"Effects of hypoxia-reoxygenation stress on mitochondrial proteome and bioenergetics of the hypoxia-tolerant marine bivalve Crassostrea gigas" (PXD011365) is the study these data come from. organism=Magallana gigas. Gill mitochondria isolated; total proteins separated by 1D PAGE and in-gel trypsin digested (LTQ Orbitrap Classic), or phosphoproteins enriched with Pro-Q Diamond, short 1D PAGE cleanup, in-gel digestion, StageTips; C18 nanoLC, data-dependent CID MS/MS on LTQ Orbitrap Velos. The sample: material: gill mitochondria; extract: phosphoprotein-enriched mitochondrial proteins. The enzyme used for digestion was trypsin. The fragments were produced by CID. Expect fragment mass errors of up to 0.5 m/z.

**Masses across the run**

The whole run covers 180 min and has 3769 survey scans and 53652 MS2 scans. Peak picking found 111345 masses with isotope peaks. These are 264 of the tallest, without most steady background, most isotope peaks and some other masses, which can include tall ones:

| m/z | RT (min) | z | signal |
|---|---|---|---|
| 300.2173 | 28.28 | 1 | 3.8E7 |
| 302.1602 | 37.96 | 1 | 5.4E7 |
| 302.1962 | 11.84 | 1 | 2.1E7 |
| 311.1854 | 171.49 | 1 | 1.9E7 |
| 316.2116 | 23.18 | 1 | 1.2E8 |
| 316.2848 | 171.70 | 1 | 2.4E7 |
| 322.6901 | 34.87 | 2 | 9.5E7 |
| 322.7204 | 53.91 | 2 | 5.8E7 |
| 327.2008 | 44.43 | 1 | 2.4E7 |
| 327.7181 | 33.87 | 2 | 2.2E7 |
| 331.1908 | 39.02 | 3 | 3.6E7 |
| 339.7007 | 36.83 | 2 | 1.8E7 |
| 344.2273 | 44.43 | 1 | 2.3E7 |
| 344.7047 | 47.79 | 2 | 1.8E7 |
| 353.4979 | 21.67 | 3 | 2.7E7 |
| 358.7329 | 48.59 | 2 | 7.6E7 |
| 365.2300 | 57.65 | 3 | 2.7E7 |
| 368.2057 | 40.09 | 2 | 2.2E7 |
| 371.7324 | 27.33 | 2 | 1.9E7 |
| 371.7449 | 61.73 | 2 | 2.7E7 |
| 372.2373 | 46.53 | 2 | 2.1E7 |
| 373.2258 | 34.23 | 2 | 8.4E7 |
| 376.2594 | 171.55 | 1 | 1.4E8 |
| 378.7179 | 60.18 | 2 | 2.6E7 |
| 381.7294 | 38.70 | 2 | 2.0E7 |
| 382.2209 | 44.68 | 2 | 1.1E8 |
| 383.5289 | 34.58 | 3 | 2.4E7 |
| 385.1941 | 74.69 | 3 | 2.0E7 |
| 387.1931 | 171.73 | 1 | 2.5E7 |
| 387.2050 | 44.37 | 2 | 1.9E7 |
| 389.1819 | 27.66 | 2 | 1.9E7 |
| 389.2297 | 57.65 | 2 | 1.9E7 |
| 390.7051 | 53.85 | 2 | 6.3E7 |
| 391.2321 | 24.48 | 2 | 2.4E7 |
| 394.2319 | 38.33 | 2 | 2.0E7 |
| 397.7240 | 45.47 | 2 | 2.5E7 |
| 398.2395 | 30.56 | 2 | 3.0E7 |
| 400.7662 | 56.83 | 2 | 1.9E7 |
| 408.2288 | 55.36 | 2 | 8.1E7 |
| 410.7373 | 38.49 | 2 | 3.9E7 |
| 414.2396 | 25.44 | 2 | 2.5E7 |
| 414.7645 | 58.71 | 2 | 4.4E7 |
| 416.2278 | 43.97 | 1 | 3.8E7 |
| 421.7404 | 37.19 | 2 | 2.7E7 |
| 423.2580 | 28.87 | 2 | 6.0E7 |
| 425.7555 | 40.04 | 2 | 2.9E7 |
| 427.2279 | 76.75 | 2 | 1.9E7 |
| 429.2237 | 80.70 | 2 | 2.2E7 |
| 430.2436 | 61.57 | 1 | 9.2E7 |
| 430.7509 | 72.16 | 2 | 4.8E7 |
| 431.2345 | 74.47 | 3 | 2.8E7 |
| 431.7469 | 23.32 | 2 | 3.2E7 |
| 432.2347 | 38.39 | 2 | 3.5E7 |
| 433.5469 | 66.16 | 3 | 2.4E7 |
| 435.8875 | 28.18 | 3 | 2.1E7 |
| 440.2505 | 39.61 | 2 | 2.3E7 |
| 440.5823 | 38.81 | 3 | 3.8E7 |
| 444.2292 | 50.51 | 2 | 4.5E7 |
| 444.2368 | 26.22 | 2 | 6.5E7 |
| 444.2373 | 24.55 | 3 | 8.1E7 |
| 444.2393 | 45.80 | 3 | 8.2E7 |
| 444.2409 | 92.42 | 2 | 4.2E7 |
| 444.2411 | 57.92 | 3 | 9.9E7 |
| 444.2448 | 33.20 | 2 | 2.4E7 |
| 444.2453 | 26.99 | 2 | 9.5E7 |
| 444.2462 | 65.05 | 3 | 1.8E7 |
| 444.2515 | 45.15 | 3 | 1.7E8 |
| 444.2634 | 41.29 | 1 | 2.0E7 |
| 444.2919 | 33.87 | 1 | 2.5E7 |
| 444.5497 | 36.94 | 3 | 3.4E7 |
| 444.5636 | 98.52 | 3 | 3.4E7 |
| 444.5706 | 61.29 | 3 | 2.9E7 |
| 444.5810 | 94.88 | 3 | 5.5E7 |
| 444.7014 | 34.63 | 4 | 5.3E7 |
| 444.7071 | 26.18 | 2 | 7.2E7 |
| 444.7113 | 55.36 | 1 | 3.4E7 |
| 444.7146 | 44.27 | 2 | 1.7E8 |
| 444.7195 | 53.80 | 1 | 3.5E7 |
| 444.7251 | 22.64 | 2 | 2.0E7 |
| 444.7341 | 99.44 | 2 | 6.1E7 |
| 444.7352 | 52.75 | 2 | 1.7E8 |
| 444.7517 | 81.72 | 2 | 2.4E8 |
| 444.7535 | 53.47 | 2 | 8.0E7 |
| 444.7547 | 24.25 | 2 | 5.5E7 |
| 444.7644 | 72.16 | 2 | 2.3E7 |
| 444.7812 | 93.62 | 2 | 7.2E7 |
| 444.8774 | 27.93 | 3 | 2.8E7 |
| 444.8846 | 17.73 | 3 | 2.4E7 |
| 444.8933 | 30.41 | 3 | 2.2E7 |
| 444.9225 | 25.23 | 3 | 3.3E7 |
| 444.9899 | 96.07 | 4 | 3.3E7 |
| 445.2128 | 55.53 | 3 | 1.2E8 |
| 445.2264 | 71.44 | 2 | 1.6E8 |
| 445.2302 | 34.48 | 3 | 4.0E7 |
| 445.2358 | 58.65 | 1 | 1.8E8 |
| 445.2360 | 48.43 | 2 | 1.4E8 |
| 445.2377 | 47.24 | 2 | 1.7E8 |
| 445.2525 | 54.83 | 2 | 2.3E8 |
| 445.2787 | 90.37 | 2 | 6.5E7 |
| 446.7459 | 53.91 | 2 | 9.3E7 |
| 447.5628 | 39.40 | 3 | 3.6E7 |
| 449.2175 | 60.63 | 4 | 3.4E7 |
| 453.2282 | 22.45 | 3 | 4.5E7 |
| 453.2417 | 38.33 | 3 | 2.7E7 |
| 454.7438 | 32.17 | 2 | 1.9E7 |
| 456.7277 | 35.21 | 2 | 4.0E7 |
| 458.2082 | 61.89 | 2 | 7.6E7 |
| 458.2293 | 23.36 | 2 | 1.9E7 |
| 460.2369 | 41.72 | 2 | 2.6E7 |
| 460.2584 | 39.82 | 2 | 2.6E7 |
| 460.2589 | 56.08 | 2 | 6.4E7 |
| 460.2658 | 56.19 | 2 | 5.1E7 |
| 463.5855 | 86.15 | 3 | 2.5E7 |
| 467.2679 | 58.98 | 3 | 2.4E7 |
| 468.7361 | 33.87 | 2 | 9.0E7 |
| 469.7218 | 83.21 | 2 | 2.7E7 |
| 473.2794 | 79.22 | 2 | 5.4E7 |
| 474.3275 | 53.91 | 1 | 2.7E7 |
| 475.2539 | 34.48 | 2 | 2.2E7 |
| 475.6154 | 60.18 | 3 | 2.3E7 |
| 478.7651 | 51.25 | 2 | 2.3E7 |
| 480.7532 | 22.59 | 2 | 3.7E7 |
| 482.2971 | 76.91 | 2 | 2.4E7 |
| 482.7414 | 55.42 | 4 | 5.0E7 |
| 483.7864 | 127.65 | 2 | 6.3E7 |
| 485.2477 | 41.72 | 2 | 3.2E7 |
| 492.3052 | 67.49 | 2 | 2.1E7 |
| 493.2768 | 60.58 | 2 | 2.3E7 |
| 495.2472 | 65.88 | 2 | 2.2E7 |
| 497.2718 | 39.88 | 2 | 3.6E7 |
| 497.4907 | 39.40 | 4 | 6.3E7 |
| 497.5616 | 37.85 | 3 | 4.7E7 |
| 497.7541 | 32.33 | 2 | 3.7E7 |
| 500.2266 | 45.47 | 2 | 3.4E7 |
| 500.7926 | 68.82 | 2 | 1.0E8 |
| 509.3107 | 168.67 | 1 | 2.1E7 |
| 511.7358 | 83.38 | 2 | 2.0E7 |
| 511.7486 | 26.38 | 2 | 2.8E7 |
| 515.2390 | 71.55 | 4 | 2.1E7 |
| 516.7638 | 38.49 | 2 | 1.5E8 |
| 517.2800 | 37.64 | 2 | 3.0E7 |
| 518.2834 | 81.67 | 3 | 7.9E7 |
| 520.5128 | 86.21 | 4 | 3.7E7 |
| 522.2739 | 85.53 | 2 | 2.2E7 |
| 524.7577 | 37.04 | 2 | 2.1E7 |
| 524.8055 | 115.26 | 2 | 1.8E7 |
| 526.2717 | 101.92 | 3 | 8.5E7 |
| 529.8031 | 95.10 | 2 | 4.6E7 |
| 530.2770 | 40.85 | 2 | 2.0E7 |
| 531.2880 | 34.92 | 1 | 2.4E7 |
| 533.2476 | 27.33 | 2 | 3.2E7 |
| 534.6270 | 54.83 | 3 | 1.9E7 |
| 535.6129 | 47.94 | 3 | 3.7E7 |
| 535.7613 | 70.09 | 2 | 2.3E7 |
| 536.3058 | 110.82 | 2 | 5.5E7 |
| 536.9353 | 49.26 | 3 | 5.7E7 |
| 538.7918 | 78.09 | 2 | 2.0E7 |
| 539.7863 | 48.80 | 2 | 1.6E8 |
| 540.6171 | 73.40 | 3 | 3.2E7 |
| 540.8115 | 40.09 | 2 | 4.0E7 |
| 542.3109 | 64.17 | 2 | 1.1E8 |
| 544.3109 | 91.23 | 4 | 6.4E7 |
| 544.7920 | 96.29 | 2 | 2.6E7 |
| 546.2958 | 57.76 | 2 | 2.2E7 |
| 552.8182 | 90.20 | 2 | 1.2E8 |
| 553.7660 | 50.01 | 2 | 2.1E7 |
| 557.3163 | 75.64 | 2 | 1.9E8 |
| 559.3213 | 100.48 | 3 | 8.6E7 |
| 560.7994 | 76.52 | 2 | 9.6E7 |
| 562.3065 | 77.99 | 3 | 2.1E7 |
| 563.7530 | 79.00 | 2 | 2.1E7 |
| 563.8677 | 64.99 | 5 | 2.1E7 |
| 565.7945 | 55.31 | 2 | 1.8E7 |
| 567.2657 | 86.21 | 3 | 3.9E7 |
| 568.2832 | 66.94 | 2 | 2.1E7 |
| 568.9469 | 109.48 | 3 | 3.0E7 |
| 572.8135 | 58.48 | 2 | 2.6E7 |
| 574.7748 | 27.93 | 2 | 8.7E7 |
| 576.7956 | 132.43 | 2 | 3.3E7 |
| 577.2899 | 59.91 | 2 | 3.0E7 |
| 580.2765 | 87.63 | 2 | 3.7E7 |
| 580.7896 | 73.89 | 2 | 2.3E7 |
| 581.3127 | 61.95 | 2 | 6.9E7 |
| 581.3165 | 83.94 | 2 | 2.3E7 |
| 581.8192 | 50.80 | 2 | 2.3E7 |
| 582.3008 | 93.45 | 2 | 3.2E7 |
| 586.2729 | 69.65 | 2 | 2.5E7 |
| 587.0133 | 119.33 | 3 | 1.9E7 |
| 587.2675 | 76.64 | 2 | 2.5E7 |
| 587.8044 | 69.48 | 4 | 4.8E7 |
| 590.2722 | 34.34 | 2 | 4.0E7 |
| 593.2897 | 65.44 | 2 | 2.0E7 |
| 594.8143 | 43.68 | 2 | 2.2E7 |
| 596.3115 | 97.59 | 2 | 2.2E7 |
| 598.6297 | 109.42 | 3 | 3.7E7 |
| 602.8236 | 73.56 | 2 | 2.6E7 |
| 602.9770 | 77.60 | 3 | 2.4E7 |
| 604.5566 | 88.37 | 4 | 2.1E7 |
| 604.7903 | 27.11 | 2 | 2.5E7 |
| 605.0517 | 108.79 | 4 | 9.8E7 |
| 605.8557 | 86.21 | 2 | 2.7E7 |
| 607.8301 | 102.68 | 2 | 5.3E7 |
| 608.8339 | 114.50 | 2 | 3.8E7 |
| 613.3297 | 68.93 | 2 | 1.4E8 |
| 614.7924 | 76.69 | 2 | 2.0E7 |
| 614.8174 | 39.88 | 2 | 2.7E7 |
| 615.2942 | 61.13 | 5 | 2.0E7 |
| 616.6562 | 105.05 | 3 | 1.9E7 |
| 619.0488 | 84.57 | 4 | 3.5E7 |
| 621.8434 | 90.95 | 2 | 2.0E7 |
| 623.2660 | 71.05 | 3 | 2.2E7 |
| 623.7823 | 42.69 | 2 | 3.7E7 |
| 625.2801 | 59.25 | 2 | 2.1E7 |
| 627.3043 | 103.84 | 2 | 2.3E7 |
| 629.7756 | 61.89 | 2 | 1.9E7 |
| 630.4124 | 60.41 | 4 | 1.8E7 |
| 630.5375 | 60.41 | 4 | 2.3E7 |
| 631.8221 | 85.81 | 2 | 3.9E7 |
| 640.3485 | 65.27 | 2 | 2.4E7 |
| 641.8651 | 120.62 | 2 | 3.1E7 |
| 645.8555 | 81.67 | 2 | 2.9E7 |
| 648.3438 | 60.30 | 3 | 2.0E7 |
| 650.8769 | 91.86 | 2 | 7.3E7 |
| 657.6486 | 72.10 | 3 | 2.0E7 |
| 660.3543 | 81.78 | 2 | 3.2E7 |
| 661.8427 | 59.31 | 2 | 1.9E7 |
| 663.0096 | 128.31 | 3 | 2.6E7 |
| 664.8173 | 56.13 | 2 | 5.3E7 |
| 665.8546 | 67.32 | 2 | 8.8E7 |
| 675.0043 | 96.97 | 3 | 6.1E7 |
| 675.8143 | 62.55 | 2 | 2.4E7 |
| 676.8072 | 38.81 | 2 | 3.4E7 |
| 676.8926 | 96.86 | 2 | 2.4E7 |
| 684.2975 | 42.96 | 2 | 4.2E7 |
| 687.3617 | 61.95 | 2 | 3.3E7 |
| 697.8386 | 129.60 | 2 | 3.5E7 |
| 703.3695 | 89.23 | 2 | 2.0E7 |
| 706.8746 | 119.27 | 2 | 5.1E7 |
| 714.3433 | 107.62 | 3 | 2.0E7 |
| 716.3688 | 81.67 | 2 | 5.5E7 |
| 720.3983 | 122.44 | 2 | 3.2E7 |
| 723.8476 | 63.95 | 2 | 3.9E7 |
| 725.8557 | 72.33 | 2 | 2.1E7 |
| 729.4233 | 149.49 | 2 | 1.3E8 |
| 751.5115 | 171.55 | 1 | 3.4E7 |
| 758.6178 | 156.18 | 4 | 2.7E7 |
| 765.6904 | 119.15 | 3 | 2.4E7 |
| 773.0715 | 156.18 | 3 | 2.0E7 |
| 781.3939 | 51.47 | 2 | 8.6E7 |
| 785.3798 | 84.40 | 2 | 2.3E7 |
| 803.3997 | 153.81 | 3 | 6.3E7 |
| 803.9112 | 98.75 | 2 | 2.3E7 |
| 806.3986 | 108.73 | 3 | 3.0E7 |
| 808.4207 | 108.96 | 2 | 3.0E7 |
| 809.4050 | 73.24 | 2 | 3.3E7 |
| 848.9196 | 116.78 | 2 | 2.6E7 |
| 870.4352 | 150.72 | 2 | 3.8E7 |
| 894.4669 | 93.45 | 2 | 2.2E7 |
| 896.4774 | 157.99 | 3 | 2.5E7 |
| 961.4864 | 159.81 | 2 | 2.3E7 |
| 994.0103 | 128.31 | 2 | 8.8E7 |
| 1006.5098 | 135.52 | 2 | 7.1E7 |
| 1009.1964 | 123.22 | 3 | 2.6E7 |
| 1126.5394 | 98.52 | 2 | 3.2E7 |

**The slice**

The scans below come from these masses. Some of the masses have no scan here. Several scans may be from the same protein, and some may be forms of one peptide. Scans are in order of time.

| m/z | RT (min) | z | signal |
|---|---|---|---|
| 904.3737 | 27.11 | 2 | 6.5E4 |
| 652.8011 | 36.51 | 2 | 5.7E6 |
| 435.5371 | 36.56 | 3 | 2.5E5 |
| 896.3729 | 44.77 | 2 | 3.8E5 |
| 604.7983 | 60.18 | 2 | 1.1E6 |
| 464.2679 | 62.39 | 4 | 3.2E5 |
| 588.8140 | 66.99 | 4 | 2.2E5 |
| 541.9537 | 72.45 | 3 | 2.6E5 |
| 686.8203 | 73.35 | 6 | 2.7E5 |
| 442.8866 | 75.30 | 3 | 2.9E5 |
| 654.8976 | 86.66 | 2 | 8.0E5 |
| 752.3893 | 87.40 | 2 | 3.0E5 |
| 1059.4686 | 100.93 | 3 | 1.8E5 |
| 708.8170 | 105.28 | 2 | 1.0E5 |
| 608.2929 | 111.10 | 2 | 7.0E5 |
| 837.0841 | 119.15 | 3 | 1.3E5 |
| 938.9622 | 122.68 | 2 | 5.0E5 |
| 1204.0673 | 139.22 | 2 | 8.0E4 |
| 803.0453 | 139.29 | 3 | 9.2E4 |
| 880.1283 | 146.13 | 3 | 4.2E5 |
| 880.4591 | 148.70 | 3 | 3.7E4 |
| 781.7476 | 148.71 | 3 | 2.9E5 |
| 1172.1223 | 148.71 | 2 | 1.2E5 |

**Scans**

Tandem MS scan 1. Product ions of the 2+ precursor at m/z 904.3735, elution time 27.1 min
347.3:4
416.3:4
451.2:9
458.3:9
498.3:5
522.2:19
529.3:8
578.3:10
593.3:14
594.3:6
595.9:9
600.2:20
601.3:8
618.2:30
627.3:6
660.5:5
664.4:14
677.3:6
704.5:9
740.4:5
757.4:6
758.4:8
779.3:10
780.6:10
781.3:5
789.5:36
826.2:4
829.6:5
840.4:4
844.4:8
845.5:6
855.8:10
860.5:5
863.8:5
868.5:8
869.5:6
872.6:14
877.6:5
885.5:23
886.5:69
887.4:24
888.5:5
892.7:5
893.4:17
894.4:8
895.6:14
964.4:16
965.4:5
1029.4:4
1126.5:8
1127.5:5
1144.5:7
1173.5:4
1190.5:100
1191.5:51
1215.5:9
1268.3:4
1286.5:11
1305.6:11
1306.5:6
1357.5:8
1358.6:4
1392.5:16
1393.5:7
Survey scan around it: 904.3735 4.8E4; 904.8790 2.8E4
Possible peptides:
1. TEGQSDPEANDAAAEM[+15.9949]R, probability 99%
Peak identities:
m/z 416.3: b4
m/z 451.2: y3
m/z 522.2: y4
m/z 593.3: y5
m/z 594.3: y5 13C
m/z 595.9: y11++
m/z 600.2: b6-H2O
m/z 618.2: b6
m/z 664.4: y6
m/z 779.3: y7
m/z 789.5: y15++
m/z 844.4: b8
m/z 845.5: b8 13C
m/z 893.4: y8
m/z 894.4: y8 13C
m/z 895.6: prec-H2O++
m/z 964.4: y9
m/z 965.4: y9 13C
m/z 1029.4: b10
m/z 1126.5: b11-H2O
m/z 1144.5: b11
m/z 1173.5: y11-NH3
m/z 1190.5: y11
m/z 1191.5: y11 13C
m/z 1215.5: b12
m/z 1286.5: b13
m/z 1305.6: y12
m/z 1306.5: y12 13C
m/z 1357.5: b14
m/z 1358.6: b14 13C
m/z 1392.5: y13
m/z 1393.5: y13 13C

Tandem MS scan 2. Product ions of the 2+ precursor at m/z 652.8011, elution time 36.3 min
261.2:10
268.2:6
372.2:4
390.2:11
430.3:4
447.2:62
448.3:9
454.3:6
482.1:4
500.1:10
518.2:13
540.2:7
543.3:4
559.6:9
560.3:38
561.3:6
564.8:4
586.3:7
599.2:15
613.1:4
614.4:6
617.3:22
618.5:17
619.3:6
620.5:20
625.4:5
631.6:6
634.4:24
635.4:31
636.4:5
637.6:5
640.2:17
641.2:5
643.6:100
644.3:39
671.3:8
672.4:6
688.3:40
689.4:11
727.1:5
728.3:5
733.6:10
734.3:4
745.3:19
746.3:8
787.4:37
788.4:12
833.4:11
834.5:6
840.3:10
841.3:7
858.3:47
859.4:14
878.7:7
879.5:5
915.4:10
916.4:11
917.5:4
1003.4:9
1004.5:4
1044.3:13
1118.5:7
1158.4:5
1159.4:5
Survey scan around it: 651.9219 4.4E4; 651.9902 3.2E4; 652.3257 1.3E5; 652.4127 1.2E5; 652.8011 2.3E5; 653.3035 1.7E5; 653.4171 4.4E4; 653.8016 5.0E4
Possible peptides:
1. GEDSEVQIGENK, probability 99%
Peak identities:
m/z 261.2: y2
m/z 372.2: y3-H2O
m/z 390.2: y3
m/z 447.2: y4
m/z 448.3: y4 13C
m/z 500.1: b5-H2O
m/z 518.2: b5
m/z 543.3: y5-NH3
m/z 560.3: y5
m/z 561.3: y5 13C
m/z 599.2: b6-H2O
m/z 617.3: b6
m/z 643.6: prec-H2O++
m/z 671.3: y6-NH3
m/z 688.3: y6
m/z 689.4: y6 13C
m/z 728.3: b7-NH3
m/z 745.3: b7
m/z 746.3: b7 13C
m/z 787.4: y7
m/z 788.4: y7 13C
m/z 840.3: b8-H2O
m/z 858.3: b8
m/z 859.4: b8 13C
m/z 915.4: b9
m/z 916.4: y8
m/z 917.5: y8 13C
m/z 1003.4: y9
m/z 1004.5: y9 13C
m/z 1044.3: b10
m/z 1118.5: y10
m/z 1158.4: b11

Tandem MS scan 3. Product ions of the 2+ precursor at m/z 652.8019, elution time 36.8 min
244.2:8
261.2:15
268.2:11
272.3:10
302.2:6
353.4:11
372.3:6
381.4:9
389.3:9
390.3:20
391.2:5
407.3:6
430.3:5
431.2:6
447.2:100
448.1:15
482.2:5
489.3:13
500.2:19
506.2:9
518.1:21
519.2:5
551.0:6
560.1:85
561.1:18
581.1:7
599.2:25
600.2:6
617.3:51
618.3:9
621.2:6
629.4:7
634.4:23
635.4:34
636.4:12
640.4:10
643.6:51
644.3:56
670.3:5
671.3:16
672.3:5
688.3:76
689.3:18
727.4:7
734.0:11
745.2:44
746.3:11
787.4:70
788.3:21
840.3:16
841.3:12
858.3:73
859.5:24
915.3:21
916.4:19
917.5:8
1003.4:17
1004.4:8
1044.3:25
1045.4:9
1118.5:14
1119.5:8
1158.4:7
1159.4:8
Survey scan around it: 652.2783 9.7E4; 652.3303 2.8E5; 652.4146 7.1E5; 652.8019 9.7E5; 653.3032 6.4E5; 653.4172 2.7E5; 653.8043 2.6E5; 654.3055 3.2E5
Same precursor as scan 2. The peaks in common include scan 2's y3, y4, y5, y6, y7, y8, y9 and y10.
Possible peptides:
1. GEDSEVQIGENK, probability 99%
Peak identities:
m/z 261.2: y2
m/z 302.2: b3
m/z 390.3: y3
m/z 391.2: y3 13C
m/z 430.3: y4-NH3
m/z 447.2: y4
m/z 448.1: y4 13C
m/z 500.2: b5-H2O
m/z 518.1: b5
m/z 519.2: b5 13C
m/z 560.1: y5
m/z 561.1: y5 13C
m/z 599.2: b6-H2O
m/z 617.3: b6
m/z 618.3: b6 13C
m/z 643.6: prec-H2O++
m/z 670.3: y6-H2O
m/z 688.3: y6
m/z 689.3: y6 13C
m/z 727.4: b7-H2O
m/z 745.2: b7
m/z 746.3: b7 13C
m/z 787.4: y7
m/z 788.3: y7 13C
m/z 840.3: b8-H2O
m/z 858.3: b8
m/z 859.5: b8 13C
m/z 915.3: b9
m/z 916.4: y8
m/z 917.5: y8 13C
m/z 1003.4: y9
m/z 1004.4: y9 13C
m/z 1044.3: b10
m/z 1045.4: b10 13C
m/z 1118.5: y10
m/z 1119.5: y10 13C
m/z 1158.4: b11

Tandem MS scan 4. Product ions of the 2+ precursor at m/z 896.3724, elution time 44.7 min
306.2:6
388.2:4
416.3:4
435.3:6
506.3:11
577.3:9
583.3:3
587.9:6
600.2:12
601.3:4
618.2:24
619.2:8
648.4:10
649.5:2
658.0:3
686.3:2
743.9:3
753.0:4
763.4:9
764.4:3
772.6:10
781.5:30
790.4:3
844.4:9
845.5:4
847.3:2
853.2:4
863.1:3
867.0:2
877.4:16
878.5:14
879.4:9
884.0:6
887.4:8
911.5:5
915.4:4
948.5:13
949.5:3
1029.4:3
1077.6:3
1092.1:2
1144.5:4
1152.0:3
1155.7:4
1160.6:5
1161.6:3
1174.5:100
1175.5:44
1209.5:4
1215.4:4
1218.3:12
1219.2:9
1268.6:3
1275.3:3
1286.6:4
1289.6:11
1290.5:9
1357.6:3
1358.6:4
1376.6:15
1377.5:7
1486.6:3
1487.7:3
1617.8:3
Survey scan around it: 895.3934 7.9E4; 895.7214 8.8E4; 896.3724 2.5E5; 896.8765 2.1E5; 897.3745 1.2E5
Against scan 1, the neutral mass is about 16.00 Da lighter. Recurring here: scan 1's b4, b6, b8, b10, b11, b12, b13 and b14. Shifted by that mass: scan 1's y3 to 435.3, y4 to 506.3, y5 to 577.3, y6 to 648.4, y7 to 763.4.
Possible peptides:
1. TEGQSDPEANDAAAEMR, probability 99%
Peak identities:
m/z 306.2: y2
m/z 388.2: a4
m/z 416.3: b4
m/z 435.3: y3
m/z 506.3: y4
m/z 577.3: y5
m/z 587.9: y11++
m/z 600.2: b6-H2O
m/z 618.2: b6
m/z 619.2: b6 13C
m/z 648.4: y6
m/z 649.5: y6 13C
m/z 753.0: y14++
m/z 763.4: y7
m/z 764.4: y7 13C
m/z 772.6: y15-H2O++
m/z 781.5: y15++
m/z 844.4: b8
m/z 845.5: b8 13C
m/z 877.4: y8
m/z 915.4: b9
m/z 948.5: y9
m/z 949.5: y9 13C
m/z 1029.4: b10
m/z 1077.6: y10
m/z 1144.5: b11
m/z 1174.5: y11
m/z 1175.5: y11 13C
m/z 1215.4: b12
m/z 1268.6: b13-H2O
m/z 1286.6: b13
m/z 1289.6: y12
m/z 1290.5: y12 13C
m/z 1357.6: b14
m/z 1358.6: y13-H2O
m/z 1376.6: y13
m/z 1377.5: y13 13C
m/z 1617.8: b16

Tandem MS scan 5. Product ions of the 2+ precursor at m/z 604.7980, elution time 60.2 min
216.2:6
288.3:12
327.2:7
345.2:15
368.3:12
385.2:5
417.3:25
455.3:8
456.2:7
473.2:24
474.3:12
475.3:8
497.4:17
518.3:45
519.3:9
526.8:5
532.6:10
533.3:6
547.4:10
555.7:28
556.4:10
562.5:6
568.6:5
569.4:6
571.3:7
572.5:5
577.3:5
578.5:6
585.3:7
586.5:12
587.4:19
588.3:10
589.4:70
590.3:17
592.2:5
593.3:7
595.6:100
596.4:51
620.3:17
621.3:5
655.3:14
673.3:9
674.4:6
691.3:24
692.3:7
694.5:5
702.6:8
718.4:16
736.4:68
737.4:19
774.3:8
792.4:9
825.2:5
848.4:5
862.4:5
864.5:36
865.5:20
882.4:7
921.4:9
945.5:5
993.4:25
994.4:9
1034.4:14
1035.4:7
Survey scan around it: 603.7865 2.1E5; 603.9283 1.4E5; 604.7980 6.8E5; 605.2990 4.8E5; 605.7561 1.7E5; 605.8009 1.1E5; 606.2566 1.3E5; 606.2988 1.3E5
Possible peptides:
1. SGAEQFATEIR, probability 99%
Peak identities:
m/z 216.2: b3
m/z 288.3: y2
m/z 327.2: b4-H2O
m/z 345.2: b4
m/z 417.3: y3
m/z 455.3: b5-H2O
m/z 473.2: b5
m/z 497.4: y8++
m/z 518.3: y4
m/z 519.3: y4 13C
m/z 571.3: y5-H2O
m/z 589.4: y5
m/z 590.3: y5 13C
m/z 595.6: prec-H2O++
m/z 620.3: b6
m/z 621.3: b6 13C
m/z 673.3: b7-H2O
m/z 691.3: b7
m/z 692.3: b7 13C
m/z 718.4: y6-H2O
m/z 736.4: y6
m/z 737.4: y6 13C
m/z 774.3: b8-H2O
m/z 792.4: b8
m/z 864.5: y7
m/z 865.5: y7 13C
m/z 921.4: b9
m/z 993.4: y8
m/z 994.4: y8 13C
m/z 1034.4: b10
m/z 1035.4: b10 13C

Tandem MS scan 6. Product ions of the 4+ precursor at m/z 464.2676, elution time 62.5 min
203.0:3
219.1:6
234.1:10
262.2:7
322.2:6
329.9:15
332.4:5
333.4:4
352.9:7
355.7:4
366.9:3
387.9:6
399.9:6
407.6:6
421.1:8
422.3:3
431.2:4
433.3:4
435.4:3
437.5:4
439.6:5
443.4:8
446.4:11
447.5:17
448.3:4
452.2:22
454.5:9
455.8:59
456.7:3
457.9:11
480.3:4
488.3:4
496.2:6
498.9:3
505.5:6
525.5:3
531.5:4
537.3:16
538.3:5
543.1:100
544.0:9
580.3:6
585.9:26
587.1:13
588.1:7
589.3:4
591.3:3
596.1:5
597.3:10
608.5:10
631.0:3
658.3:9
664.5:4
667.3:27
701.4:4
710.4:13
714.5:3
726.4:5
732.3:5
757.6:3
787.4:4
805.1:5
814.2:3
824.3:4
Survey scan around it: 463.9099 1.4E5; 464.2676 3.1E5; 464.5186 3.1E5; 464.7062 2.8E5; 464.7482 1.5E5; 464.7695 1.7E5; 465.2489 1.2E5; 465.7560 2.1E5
Possible peptides:
1. VKLSVHQFKPEDISVK, probability 98%
Peak identities:
m/z 443.4: y11+++
m/z 446.4: y4
m/z 543.1: y14+++
m/z 585.9: y15+++
m/z 787.4: y7

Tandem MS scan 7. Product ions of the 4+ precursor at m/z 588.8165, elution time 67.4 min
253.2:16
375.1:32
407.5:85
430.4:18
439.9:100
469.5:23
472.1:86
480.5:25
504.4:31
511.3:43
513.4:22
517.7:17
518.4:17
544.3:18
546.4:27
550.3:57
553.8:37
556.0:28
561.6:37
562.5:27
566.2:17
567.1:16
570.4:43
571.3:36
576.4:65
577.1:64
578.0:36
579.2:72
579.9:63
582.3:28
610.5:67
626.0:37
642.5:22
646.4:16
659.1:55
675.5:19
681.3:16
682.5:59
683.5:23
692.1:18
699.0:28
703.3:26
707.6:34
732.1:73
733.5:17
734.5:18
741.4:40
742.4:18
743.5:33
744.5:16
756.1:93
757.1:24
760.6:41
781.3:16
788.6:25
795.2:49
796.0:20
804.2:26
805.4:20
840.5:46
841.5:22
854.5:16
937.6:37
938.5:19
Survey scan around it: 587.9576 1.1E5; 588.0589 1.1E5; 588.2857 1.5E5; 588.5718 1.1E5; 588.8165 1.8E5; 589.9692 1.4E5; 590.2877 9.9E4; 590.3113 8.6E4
Possible peptides:
1. FEEATRPPPPPPPPPPPSLTTK selected as M+2, probability 99%
Peak identities:
m/z 469.5: y9++
m/z 513.4: b9++
m/z 566.2: y11++
m/z 610.5: b11++
m/z 646.4: y6
m/z 659.1: b12++
m/z 707.6: b13++
m/z 734.5: b6
m/z 743.5: y7
m/z 744.5: y7 13C
m/z 756.1: b14++
m/z 760.6: y15++
m/z 840.5: y8
m/z 841.5: y8 13C
m/z 937.6: y9
m/z 938.5: y9 13C

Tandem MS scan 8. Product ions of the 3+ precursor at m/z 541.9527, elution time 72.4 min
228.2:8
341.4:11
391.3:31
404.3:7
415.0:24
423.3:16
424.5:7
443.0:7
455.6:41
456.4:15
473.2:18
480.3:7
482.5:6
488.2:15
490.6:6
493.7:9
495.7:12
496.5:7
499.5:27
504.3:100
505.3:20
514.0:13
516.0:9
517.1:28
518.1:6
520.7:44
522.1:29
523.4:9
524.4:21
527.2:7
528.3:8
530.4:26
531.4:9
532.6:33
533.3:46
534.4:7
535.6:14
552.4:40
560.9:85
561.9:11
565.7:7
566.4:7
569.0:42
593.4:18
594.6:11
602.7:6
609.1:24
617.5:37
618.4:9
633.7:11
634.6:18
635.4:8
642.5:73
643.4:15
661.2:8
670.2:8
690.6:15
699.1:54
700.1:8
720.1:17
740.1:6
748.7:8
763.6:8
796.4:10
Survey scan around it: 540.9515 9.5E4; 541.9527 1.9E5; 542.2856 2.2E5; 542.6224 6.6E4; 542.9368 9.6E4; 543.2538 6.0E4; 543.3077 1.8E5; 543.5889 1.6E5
Possible peptides:
1. GAVLFGHNPNIISER, probability 90%
Peak identities:
m/z 228.2: b3
m/z 341.4: b4
m/z 391.3: y3
m/z 415.0: y7++
m/z 488.2: b5
m/z 499.5: y13+++
m/z 504.3: y4
m/z 505.3: y4 13C
m/z 523.4: y14+++
m/z 560.9: b11++
m/z 569.0: y10++
m/z 617.5: y5
m/z 618.4: y5 13C
m/z 642.5: y11++
m/z 661.2: b13++
m/z 699.1: y12++
m/z 748.7: y13++
m/z 796.4: b8

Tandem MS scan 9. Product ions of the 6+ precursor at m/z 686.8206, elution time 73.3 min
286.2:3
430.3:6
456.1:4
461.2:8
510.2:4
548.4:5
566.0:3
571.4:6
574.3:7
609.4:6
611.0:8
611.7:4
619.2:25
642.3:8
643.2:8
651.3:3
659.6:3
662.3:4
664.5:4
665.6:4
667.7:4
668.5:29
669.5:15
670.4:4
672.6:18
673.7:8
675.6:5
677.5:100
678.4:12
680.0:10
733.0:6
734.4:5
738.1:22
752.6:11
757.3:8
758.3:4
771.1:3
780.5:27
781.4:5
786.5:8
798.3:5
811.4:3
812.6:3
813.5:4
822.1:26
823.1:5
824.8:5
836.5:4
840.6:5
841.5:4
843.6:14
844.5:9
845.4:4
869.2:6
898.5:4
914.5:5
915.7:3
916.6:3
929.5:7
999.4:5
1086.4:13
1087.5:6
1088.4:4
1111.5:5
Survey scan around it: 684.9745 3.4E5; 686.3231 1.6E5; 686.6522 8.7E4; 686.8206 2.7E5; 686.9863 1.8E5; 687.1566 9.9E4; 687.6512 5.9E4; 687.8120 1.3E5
Possible peptides: no peptide assigned

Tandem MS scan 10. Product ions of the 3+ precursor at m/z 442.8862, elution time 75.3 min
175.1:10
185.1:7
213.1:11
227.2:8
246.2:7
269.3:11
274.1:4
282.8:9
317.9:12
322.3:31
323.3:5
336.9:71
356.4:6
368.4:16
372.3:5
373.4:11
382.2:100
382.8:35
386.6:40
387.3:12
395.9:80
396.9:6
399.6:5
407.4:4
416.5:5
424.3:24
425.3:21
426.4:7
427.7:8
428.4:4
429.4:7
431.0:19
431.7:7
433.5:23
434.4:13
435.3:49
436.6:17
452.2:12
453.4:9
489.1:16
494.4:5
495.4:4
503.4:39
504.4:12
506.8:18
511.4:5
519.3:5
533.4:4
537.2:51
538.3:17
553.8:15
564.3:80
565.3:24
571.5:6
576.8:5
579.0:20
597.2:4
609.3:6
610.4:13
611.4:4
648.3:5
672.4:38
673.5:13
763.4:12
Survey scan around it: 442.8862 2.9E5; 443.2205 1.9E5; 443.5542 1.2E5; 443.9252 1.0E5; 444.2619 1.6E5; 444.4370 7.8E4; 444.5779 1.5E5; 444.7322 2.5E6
Possible peptides:
1. GQHVDPEELFR, probability 99%
Peak identities:
m/z 175.1: y1
m/z 269.3: b5++
m/z 282.8: y4++
m/z 317.9: b6++
m/z 322.3: y2
m/z 373.4: b7-H2O++
m/z 382.2: b7++
m/z 395.9: y6++
m/z 435.3: y3
m/z 519.3: b5-H2O
m/z 537.2: b5
m/z 538.3: b5 13C
m/z 564.3: y4
m/z 565.3: y4 13C
m/z 571.5: y9++
m/z 576.8: b10++
m/z 763.4: b7

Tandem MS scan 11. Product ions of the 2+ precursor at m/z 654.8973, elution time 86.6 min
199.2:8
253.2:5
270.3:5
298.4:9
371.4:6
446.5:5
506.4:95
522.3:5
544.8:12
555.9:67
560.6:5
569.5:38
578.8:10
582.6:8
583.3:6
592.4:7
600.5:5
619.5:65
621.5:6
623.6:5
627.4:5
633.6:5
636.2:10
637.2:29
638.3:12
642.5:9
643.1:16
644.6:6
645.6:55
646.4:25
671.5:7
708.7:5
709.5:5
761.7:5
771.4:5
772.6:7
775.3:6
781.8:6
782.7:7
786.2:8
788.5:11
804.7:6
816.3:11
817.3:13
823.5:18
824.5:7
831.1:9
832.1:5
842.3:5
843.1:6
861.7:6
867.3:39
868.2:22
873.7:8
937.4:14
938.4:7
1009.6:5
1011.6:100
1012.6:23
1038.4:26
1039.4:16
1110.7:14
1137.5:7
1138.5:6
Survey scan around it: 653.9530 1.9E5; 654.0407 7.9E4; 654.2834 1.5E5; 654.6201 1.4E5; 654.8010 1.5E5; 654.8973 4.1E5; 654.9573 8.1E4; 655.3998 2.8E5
Possible peptides:
1. VVVPNEAGLAVLK, probability 90%
Peak identities:
m/z 199.2: b2
m/z 270.3: a3
m/z 298.4: b3
m/z 506.4: y10++
m/z 555.9: y11++
m/z 583.3: y6-NH3
m/z 600.5: y6
m/z 645.6: prec-H2O++
m/z 671.5: y7
m/z 1011.6: y10
m/z 1012.6: y10 13C
m/z 1110.7: y11

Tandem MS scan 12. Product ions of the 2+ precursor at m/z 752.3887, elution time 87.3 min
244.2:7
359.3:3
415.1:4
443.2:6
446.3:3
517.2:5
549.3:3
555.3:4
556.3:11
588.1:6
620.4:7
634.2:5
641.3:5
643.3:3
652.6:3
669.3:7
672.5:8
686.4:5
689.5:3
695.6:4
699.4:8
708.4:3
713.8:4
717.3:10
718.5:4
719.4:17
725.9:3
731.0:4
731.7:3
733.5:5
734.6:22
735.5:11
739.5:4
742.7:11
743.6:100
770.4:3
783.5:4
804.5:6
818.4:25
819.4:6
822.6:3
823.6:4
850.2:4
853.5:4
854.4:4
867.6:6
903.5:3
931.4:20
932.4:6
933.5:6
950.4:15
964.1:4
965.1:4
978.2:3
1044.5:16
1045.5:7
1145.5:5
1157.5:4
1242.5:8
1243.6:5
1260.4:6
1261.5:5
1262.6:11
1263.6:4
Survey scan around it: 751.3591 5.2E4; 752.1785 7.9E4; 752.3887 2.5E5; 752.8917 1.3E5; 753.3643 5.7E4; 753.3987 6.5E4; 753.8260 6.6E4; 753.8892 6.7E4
Possible peptides:
1. QSMILLTEAASDPK, probability 99%
Peak identities:
m/z 244.2: y2
m/z 443.2: b4-NH3
m/z 446.3: y4
m/z 517.2: y5
m/z 555.3: b5-H2O
m/z 556.3: b5-NH3
m/z 588.1: y6
m/z 669.3: b6-NH3
m/z 686.4: b6
m/z 717.3: y7
m/z 718.5: y7 13C
m/z 743.6: prec-H2O++
m/z 770.4: b7-NH3
m/z 818.4: y8
m/z 819.4: y8 13C
m/z 931.4: y9
m/z 932.4: y9 13C
m/z 1044.5: y10
m/z 1045.5: y10 13C
m/z 1145.5: b11
m/z 1242.5: b12-H2O

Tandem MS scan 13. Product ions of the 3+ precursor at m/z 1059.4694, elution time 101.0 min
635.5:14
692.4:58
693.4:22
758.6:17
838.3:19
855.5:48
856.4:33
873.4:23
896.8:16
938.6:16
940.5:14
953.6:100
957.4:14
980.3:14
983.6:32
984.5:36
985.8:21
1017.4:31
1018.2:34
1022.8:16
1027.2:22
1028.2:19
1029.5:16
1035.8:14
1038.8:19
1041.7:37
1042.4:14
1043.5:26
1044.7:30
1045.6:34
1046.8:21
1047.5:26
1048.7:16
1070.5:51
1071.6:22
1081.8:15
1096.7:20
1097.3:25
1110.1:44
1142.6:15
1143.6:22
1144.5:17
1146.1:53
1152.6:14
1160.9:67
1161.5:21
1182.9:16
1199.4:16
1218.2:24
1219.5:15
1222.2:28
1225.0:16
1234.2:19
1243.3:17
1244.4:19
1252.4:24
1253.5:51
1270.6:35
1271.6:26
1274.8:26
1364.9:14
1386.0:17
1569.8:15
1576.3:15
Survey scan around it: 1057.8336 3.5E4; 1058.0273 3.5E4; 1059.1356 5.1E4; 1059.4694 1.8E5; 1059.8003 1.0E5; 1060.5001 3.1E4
Possible peptides:
1. QYDTYGQTGGAQGGGQGFQGFSGAYGGQAGFR selected as M+1, probability 65%
2. QYDTYGQTGGAQGGGQGFQ[+0.9840]GFSGAYGGQAGFR, probability 15%
3. QYDTYGQTGGAQGGGQ[+0.9840]GFQGFSGAYGGQAGFR, probability 10%
Either deamidation, or the instrument picked a heavier isotope.
Peak identities under the best match:
m/z 635.5: y6
m/z 692.4: y7
m/z 693.4: y7 13C
m/z 838.3: b7-H2O or y8-NH3
m/z 855.5: y8
m/z 953.6: y20++
m/z 957.4: b8
m/z 983.6: y10
m/z 1017.4: y21++
m/z 1043.5: a10
m/z 1070.5: y11
m/z 1071.6: y11 13C
m/z 1081.8: y23++
m/z 1097.3: b22++
m/z 1110.1: y24++
m/z 1142.6: b11
m/z 1160.9: y25++ or b24++
m/z 1253.5: y27++
m/z 1270.6: b12
m/z 1271.6: b12 13C
m/z 1569.8: b16

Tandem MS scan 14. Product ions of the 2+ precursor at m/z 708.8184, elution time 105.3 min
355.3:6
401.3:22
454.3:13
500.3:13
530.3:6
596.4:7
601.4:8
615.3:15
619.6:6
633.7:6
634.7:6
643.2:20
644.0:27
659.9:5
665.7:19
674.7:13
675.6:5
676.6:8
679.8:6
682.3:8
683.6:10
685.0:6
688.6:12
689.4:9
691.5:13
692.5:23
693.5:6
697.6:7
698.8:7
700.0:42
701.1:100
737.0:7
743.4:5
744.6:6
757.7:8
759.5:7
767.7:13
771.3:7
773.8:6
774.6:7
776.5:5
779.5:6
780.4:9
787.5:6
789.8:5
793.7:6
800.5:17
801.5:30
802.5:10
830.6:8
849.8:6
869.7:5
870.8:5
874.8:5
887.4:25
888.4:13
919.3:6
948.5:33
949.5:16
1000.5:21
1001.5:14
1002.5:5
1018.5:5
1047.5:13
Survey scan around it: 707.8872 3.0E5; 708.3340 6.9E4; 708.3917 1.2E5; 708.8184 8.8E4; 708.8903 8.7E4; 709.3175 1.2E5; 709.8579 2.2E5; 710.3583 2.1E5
Possible peptides:
1. MPGMLSGFYEER, probability 99%
Peak identities:
m/z 530.3: b5
m/z 596.4: y4
m/z 700.0: prec-H2O++
m/z 743.4: y5
m/z 800.5: y6
m/z 887.4: y7
m/z 888.4: y7 13C
m/z 1000.5: y8
m/z 1001.5: y8 13C

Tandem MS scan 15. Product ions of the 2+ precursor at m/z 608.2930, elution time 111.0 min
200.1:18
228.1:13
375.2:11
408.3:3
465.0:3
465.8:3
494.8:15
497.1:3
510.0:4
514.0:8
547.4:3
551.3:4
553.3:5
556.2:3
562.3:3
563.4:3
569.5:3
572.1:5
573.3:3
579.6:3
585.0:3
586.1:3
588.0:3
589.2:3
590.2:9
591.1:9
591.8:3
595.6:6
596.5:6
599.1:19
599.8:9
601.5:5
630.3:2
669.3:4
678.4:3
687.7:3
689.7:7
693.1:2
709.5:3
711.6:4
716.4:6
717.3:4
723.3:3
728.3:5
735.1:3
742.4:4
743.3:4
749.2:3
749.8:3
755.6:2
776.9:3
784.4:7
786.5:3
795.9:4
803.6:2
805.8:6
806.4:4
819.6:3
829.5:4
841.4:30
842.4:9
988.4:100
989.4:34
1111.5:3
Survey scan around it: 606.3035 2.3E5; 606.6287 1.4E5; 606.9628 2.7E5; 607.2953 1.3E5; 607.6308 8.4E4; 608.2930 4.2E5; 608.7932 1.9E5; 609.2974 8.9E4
Possible peptides:
1. NIFGDNFNFK, probability 99%
Peak identities:
m/z 200.1: a2
m/z 228.1: b2
m/z 375.2: b3
m/z 408.3: y3
m/z 494.8: y8++
m/z 547.4: b5
m/z 599.1: prec-H2O++
m/z 669.3: y5
m/z 784.4: y6
m/z 841.4: y7
m/z 842.4: y7 13C
m/z 988.4: y8
m/z 989.4: y8 13C

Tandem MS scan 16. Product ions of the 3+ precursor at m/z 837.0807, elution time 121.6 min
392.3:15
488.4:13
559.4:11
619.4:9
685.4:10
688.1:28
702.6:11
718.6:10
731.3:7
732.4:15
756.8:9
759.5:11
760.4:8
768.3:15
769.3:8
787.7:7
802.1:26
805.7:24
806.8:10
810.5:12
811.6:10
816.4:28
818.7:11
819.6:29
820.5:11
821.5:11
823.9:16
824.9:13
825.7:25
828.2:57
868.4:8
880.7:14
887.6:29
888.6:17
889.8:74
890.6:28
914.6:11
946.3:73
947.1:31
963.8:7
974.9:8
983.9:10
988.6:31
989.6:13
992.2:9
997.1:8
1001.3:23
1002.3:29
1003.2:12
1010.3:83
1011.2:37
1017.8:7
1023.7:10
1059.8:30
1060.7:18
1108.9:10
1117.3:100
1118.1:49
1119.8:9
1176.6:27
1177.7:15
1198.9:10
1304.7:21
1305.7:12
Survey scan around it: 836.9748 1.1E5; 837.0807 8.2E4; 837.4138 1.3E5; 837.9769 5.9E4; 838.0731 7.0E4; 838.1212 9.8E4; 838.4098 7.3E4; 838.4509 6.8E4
Possible peptides: no confident match

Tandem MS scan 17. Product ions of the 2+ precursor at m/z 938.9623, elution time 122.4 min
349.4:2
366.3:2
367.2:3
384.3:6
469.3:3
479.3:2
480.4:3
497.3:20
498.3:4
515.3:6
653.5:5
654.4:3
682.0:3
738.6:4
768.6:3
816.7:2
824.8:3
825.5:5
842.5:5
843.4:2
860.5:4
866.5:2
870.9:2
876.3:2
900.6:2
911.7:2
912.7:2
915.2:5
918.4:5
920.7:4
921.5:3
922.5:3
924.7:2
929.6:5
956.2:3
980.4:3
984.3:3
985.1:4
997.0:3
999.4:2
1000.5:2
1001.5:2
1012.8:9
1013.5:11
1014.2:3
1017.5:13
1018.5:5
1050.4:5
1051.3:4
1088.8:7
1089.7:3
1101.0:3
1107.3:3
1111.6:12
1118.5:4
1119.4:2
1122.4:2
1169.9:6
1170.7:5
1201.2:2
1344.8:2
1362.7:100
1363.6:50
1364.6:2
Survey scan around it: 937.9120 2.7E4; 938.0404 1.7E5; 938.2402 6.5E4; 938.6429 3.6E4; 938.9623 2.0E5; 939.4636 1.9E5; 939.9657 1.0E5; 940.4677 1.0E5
Possible peptides: no reliable match

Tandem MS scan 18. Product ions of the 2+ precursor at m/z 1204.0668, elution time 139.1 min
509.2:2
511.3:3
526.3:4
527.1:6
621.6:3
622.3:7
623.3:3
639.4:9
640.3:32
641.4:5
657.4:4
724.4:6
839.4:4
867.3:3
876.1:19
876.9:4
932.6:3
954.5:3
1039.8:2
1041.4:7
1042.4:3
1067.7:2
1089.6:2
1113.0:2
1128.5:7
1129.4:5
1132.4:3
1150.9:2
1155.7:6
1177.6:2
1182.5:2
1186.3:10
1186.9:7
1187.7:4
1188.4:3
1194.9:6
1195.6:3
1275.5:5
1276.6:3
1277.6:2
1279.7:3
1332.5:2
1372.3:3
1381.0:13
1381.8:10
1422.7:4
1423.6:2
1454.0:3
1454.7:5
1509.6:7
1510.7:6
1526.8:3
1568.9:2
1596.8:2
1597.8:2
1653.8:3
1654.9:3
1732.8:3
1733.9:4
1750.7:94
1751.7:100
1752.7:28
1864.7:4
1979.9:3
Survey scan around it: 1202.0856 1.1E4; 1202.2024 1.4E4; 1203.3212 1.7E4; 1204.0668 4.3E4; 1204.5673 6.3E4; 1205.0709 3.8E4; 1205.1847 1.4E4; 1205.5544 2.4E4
Possible peptides:
1. QTVTNIPGSSFFSSDDSFAMIR, probability 99%
Peak identities:
m/z 526.3: b5-H2O
m/z 527.1: b5-NH3
m/z 639.4: b6-H2O
m/z 640.3: b6-NH3
m/z 641.4: b6-NH3 13C
m/z 657.4: b6
m/z 724.4: y6
m/z 839.4: y7
m/z 876.1: y16++
m/z 932.6: y17++
m/z 954.5: y8
m/z 1041.4: y9
m/z 1042.4: y9 13C
m/z 1089.6: y20++
m/z 1128.5: y10
m/z 1129.4: y10 13C
m/z 1275.5: y11
m/z 1276.6: y11 13C
m/z 1279.7: b12
m/z 1422.7: y12
m/z 1423.6: y12 13C
m/z 1509.6: y13
m/z 1510.7: y13 13C
m/z 1596.8: y14
m/z 1597.8: y14 13C
m/z 1653.8: y15
m/z 1654.9: y15 13C
m/z 1732.8: y16-H2O
m/z 1750.7: y16
m/z 1751.7: y16 13C

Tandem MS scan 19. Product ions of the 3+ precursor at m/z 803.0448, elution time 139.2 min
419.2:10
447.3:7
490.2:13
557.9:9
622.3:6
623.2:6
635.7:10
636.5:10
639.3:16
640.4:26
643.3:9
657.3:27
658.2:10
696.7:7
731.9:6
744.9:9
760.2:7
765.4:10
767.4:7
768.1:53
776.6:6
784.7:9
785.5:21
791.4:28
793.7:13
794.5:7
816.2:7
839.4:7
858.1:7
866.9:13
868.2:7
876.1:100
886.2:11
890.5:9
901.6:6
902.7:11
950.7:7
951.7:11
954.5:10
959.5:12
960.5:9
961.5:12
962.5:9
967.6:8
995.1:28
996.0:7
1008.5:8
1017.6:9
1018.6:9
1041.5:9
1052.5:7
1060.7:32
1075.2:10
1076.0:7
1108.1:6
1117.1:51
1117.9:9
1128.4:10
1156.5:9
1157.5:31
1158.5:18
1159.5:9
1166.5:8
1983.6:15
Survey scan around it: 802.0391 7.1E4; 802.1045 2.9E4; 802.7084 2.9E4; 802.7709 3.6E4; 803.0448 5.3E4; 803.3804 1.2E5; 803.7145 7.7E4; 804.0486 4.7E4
The same neutral mass as scan 18, at another charge and at about the same time. The peaks in common include scan 18's b6, y7, y8, y9, y10 and y16++.
Possible peptides:
1. QTVTNIPGSSFFSSDDSFAMIR, probability 90%
Peak identities:
m/z 419.2: y3
m/z 490.2: y4
m/z 557.9: b11-H2O++
m/z 639.3: b6-H2O
m/z 640.4: b12++ or b6-NH3
m/z 657.3: b6
m/z 658.2: b6 13C
m/z 784.7: b15++
m/z 839.4: y7
m/z 866.9: y16-H2O++
m/z 876.1: y16++
m/z 886.2: b17++
m/z 954.5: y8
m/z 959.5: b18++
m/z 967.6: b10-H2O
m/z 995.1: b19++
m/z 1041.5: y9
m/z 1060.7: b20++
m/z 1108.1: b21-H2O++
m/z 1117.1: b21++
m/z 1128.4: y10

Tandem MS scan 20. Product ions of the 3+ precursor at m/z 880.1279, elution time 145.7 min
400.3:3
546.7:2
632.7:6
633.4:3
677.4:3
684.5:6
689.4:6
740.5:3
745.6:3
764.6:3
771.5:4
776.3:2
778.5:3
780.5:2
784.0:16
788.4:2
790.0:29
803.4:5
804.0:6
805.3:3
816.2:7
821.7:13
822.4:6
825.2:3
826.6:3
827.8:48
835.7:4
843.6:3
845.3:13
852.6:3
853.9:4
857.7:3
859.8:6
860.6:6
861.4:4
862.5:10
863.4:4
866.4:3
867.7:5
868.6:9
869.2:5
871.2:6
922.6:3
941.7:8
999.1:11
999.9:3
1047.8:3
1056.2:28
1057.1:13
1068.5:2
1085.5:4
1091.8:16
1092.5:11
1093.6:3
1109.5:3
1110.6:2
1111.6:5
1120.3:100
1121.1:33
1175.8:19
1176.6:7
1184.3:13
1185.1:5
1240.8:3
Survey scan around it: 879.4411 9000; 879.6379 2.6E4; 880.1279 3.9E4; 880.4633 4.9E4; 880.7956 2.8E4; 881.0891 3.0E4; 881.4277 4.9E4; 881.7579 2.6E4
Possible peptides:
1. SALQGANDYIDILGDGTIHPVDLIK, probability 99%
Peak identities:
m/z 400.3: b4
m/z 684.5: y6
m/z 689.4: y13++
m/z 790.0: y22+++
m/z 821.7: y7 or y23-H2O+++
m/z 827.8: y23+++
m/z 845.3: y24-H2O+++
m/z 941.7: y17++
m/z 999.1: y18++
m/z 1056.2: y19++
m/z 1091.8: y20++
m/z 1120.3: y21++
m/z 1184.3: y22++
m/z 1240.8: y23++

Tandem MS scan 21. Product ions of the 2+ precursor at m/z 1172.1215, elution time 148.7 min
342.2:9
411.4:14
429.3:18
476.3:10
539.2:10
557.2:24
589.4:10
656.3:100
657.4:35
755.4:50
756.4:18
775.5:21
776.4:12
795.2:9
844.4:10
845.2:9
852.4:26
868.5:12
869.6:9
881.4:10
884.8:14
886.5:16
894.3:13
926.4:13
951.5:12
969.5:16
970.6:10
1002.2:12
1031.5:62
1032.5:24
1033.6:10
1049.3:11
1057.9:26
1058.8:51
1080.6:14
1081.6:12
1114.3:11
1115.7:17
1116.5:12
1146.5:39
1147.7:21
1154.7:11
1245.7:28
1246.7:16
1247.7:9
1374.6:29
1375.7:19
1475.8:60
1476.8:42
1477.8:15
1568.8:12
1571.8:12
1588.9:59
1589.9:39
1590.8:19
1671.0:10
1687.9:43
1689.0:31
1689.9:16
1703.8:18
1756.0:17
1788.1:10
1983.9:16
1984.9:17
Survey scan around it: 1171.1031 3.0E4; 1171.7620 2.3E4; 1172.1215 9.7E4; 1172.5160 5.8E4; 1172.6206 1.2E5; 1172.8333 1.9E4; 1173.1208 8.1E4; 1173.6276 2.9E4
Possible peptides:
1. [+42.0106]-ADLSQVVLTEVDKQGEIDTLK, probability 99%
Peak identities:
m/z 342.2: b3
m/z 429.3: b4
m/z 476.3: y4
m/z 539.2: b5-H2O
m/z 557.2: b5
m/z 589.4: y5
m/z 656.3: b6
m/z 657.4: b6 13C
m/z 755.4: b7
m/z 756.4: b7 13C
m/z 775.5: y7
m/z 776.4: y7 13C
m/z 795.2: y14++
m/z 844.4: y15++
m/z 868.5: b8
m/z 886.5: y8-NH3
m/z 894.3: y16++
m/z 951.5: b9-H2O
m/z 969.5: b9
m/z 970.6: b9 13C
m/z 1031.5: y9
m/z 1032.5: y9 13C
m/z 1049.3: y19-H2O++
m/z 1080.6: b10-H2O
m/z 1115.7: y20++
m/z 1146.5: y10
m/z 1147.7: y10 13C
m/z 1245.7: y11
m/z 1246.7: y11 13C
m/z 1374.6: y12
m/z 1375.7: y12 13C
m/z 1475.8: y13
m/z 1476.8: y13 13C
m/z 1568.8: b14
m/z 1571.8: y14-NH3
m/z 1588.9: y14
m/z 1589.9: y14 13C
m/z 1687.9: y15
m/z 1689.0: y15 13C

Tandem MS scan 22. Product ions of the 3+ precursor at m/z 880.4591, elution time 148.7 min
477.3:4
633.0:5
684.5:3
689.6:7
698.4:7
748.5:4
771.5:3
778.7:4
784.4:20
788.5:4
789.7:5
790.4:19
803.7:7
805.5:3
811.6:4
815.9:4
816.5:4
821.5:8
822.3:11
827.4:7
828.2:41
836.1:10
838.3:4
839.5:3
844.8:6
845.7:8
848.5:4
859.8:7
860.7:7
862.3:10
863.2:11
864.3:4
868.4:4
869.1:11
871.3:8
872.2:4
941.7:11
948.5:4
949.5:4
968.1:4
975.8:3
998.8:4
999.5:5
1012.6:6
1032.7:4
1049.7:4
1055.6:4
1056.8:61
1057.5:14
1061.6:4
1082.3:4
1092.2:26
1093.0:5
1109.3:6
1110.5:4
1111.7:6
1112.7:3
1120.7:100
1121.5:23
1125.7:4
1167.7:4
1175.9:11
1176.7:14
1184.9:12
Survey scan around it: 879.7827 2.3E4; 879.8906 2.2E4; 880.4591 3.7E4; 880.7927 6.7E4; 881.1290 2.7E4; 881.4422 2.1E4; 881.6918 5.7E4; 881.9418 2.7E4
Relative to scan 20, this peptide measures about 0.99 Da heavier. Recurring here: that scan's y6, y13++, y17++, y20++, y21++, y22+++ and y23+++.
Possible peptides:
1. SALQGAN[+0.9840]DYIDILGDGTIHPVDLIK, probability 80%
Peak identities:
m/z 633.0: y12++
m/z 684.5: y6
m/z 689.6: y13++
m/z 790.4: y22+++
m/z 821.5: y7
m/z 828.2: y23+++
m/z 941.7: y17++
m/z 1056.8: y19++
m/z 1092.2: y20++
m/z 1120.7: y21++
m/z 1184.9: y22++

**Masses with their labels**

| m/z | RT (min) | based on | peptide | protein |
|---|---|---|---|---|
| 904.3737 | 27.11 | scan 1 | TEGQSDPEANDAAAEM[+15.9949]R | Succinyl-CoA:3-ketoacid-coenzyme A transferase (A0A8W8MR00) |
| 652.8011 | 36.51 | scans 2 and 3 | GEDSEVQIGENK | SHSP domain-containing protein (A0A8W8IZC7) |
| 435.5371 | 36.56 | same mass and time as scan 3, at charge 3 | GEDSEVQIGENK | SHSP domain-containing protein (A0A8W8IZC7) |
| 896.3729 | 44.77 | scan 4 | TEGQSDPEANDAAAEMR | Succinyl-CoA:3-ketoacid-coenzyme A transferase (A0A8W8MR00) |
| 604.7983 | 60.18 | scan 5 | SGAEQFATEIR | Shootin-1 (A0A8W8ISG6) |
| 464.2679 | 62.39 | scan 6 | VKLSVHQFKPEDISVK | a variant or close relative of SHSP domain-containing protein (A0A8W8IZC7) |
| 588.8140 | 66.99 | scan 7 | FEEATRPPPPPPPPPPPSLTTK selected as M+2 | Shootin-1 (A0A8W8ISG6) |
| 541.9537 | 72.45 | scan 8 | GAVLFGHNPNIISER | Heat shock 70 kDa protein 12B (A0A8W8KW17) |
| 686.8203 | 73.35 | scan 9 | unknown | - |
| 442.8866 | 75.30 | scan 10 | GQHVDPEELFR | DnaJ-like protein subfamily A member 3, mitochondrial (A0A8W8L3Y5) |
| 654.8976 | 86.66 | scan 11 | VVVPNEAGLAVLK | Heat shock 70 kDa protein 12B (A0A8W8KW17) |
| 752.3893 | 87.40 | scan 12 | QSMILLTEAASDPK | Shootin-1 (A0A8W8ISG6) |
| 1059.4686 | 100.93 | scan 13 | QYDTYGQTGGAQGGGQGFQGFSGAYGGQAGFR selected as M+1 (uncertain) | DnaJ-like protein subfamily A member 3, mitochondrial (A0A8W8L3Y5) |
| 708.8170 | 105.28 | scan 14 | MPGMLSGFYEER | Heat shock 70 kDa protein 12B (A0A8W8KW17) |
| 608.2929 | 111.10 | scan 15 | NIFGDNFNFK | DnaJ-like protein subfamily A member 3, mitochondrial (A0A8W8L3Y5) |
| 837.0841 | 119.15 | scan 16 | unknown | - |
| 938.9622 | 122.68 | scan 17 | unknown | - |
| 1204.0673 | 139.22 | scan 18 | QTVTNIPGSSFFSSDDSFAMIR | Succinyl-CoA:3-ketoacid-coenzyme A transferase (A0A8W8MR00) |
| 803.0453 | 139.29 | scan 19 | QTVTNIPGSSFFSSDDSFAMIR | Succinyl-CoA:3-ketoacid-coenzyme A transferase (A0A8W8MR00) |
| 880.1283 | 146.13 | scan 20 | SALQGANDYIDILGDGTIHPVDLIK | Uncharacterized protein (A0A8W8MUH8) |
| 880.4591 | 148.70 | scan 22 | SALQGAN[+0.9840]DYIDILGDGTIHPVDLIK (uncertain) | Uncharacterized protein (A0A8W8MUH8), if the peptide is right |
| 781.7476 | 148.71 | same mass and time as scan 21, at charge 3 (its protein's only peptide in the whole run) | [+42.0106]-ADLSQVVLTEVDKQGEIDTLK | phenylalanine--tRNA ligase (K1PWP4) (rests on one peptide) |
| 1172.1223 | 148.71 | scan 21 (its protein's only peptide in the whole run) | [+42.0106]-ADLSQVVLTEVDKQGEIDTLK | phenylalanine--tRNA ligase (K1PWP4) (rests on one peptide) |

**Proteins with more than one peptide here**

- Scans 1, 4, 18 and 19: 2 peptides of Succinyl-CoA:3-ketoacid-coenzyme A transferase (A0A8W8MR00, Magallana gigas). These scans cover residues 288-304 and 371-392 of its 522 residues.
- Scans 2, 3 and 6: 2 peptides of SHSP domain-containing protein (A0A8W8IZC7, Magallana gigas) or of its close relatives.
- Scans 5, 7 and 12: 3 peptides of Shootin-1 (A0A8W8ISG6, Magallana gigas). These scans cover residues 231-241, 250-263 and 343-364 of its 563 residues.
- Scans 8, 11 and 14: 3 peptides of Heat shock 70 kDa protein 12B (A0A8W8KW17, Magallana gigas). These scans cover residues 346-357 and 447-474 of its 616 residues.
- Scans 10, 13 and 15: 3 peptides of DnaJ-like protein subfamily A member 3, mitochondrial (A0A8W8L3Y5, Magallana gigas). These scans cover residues 139-191 of its 517 residues.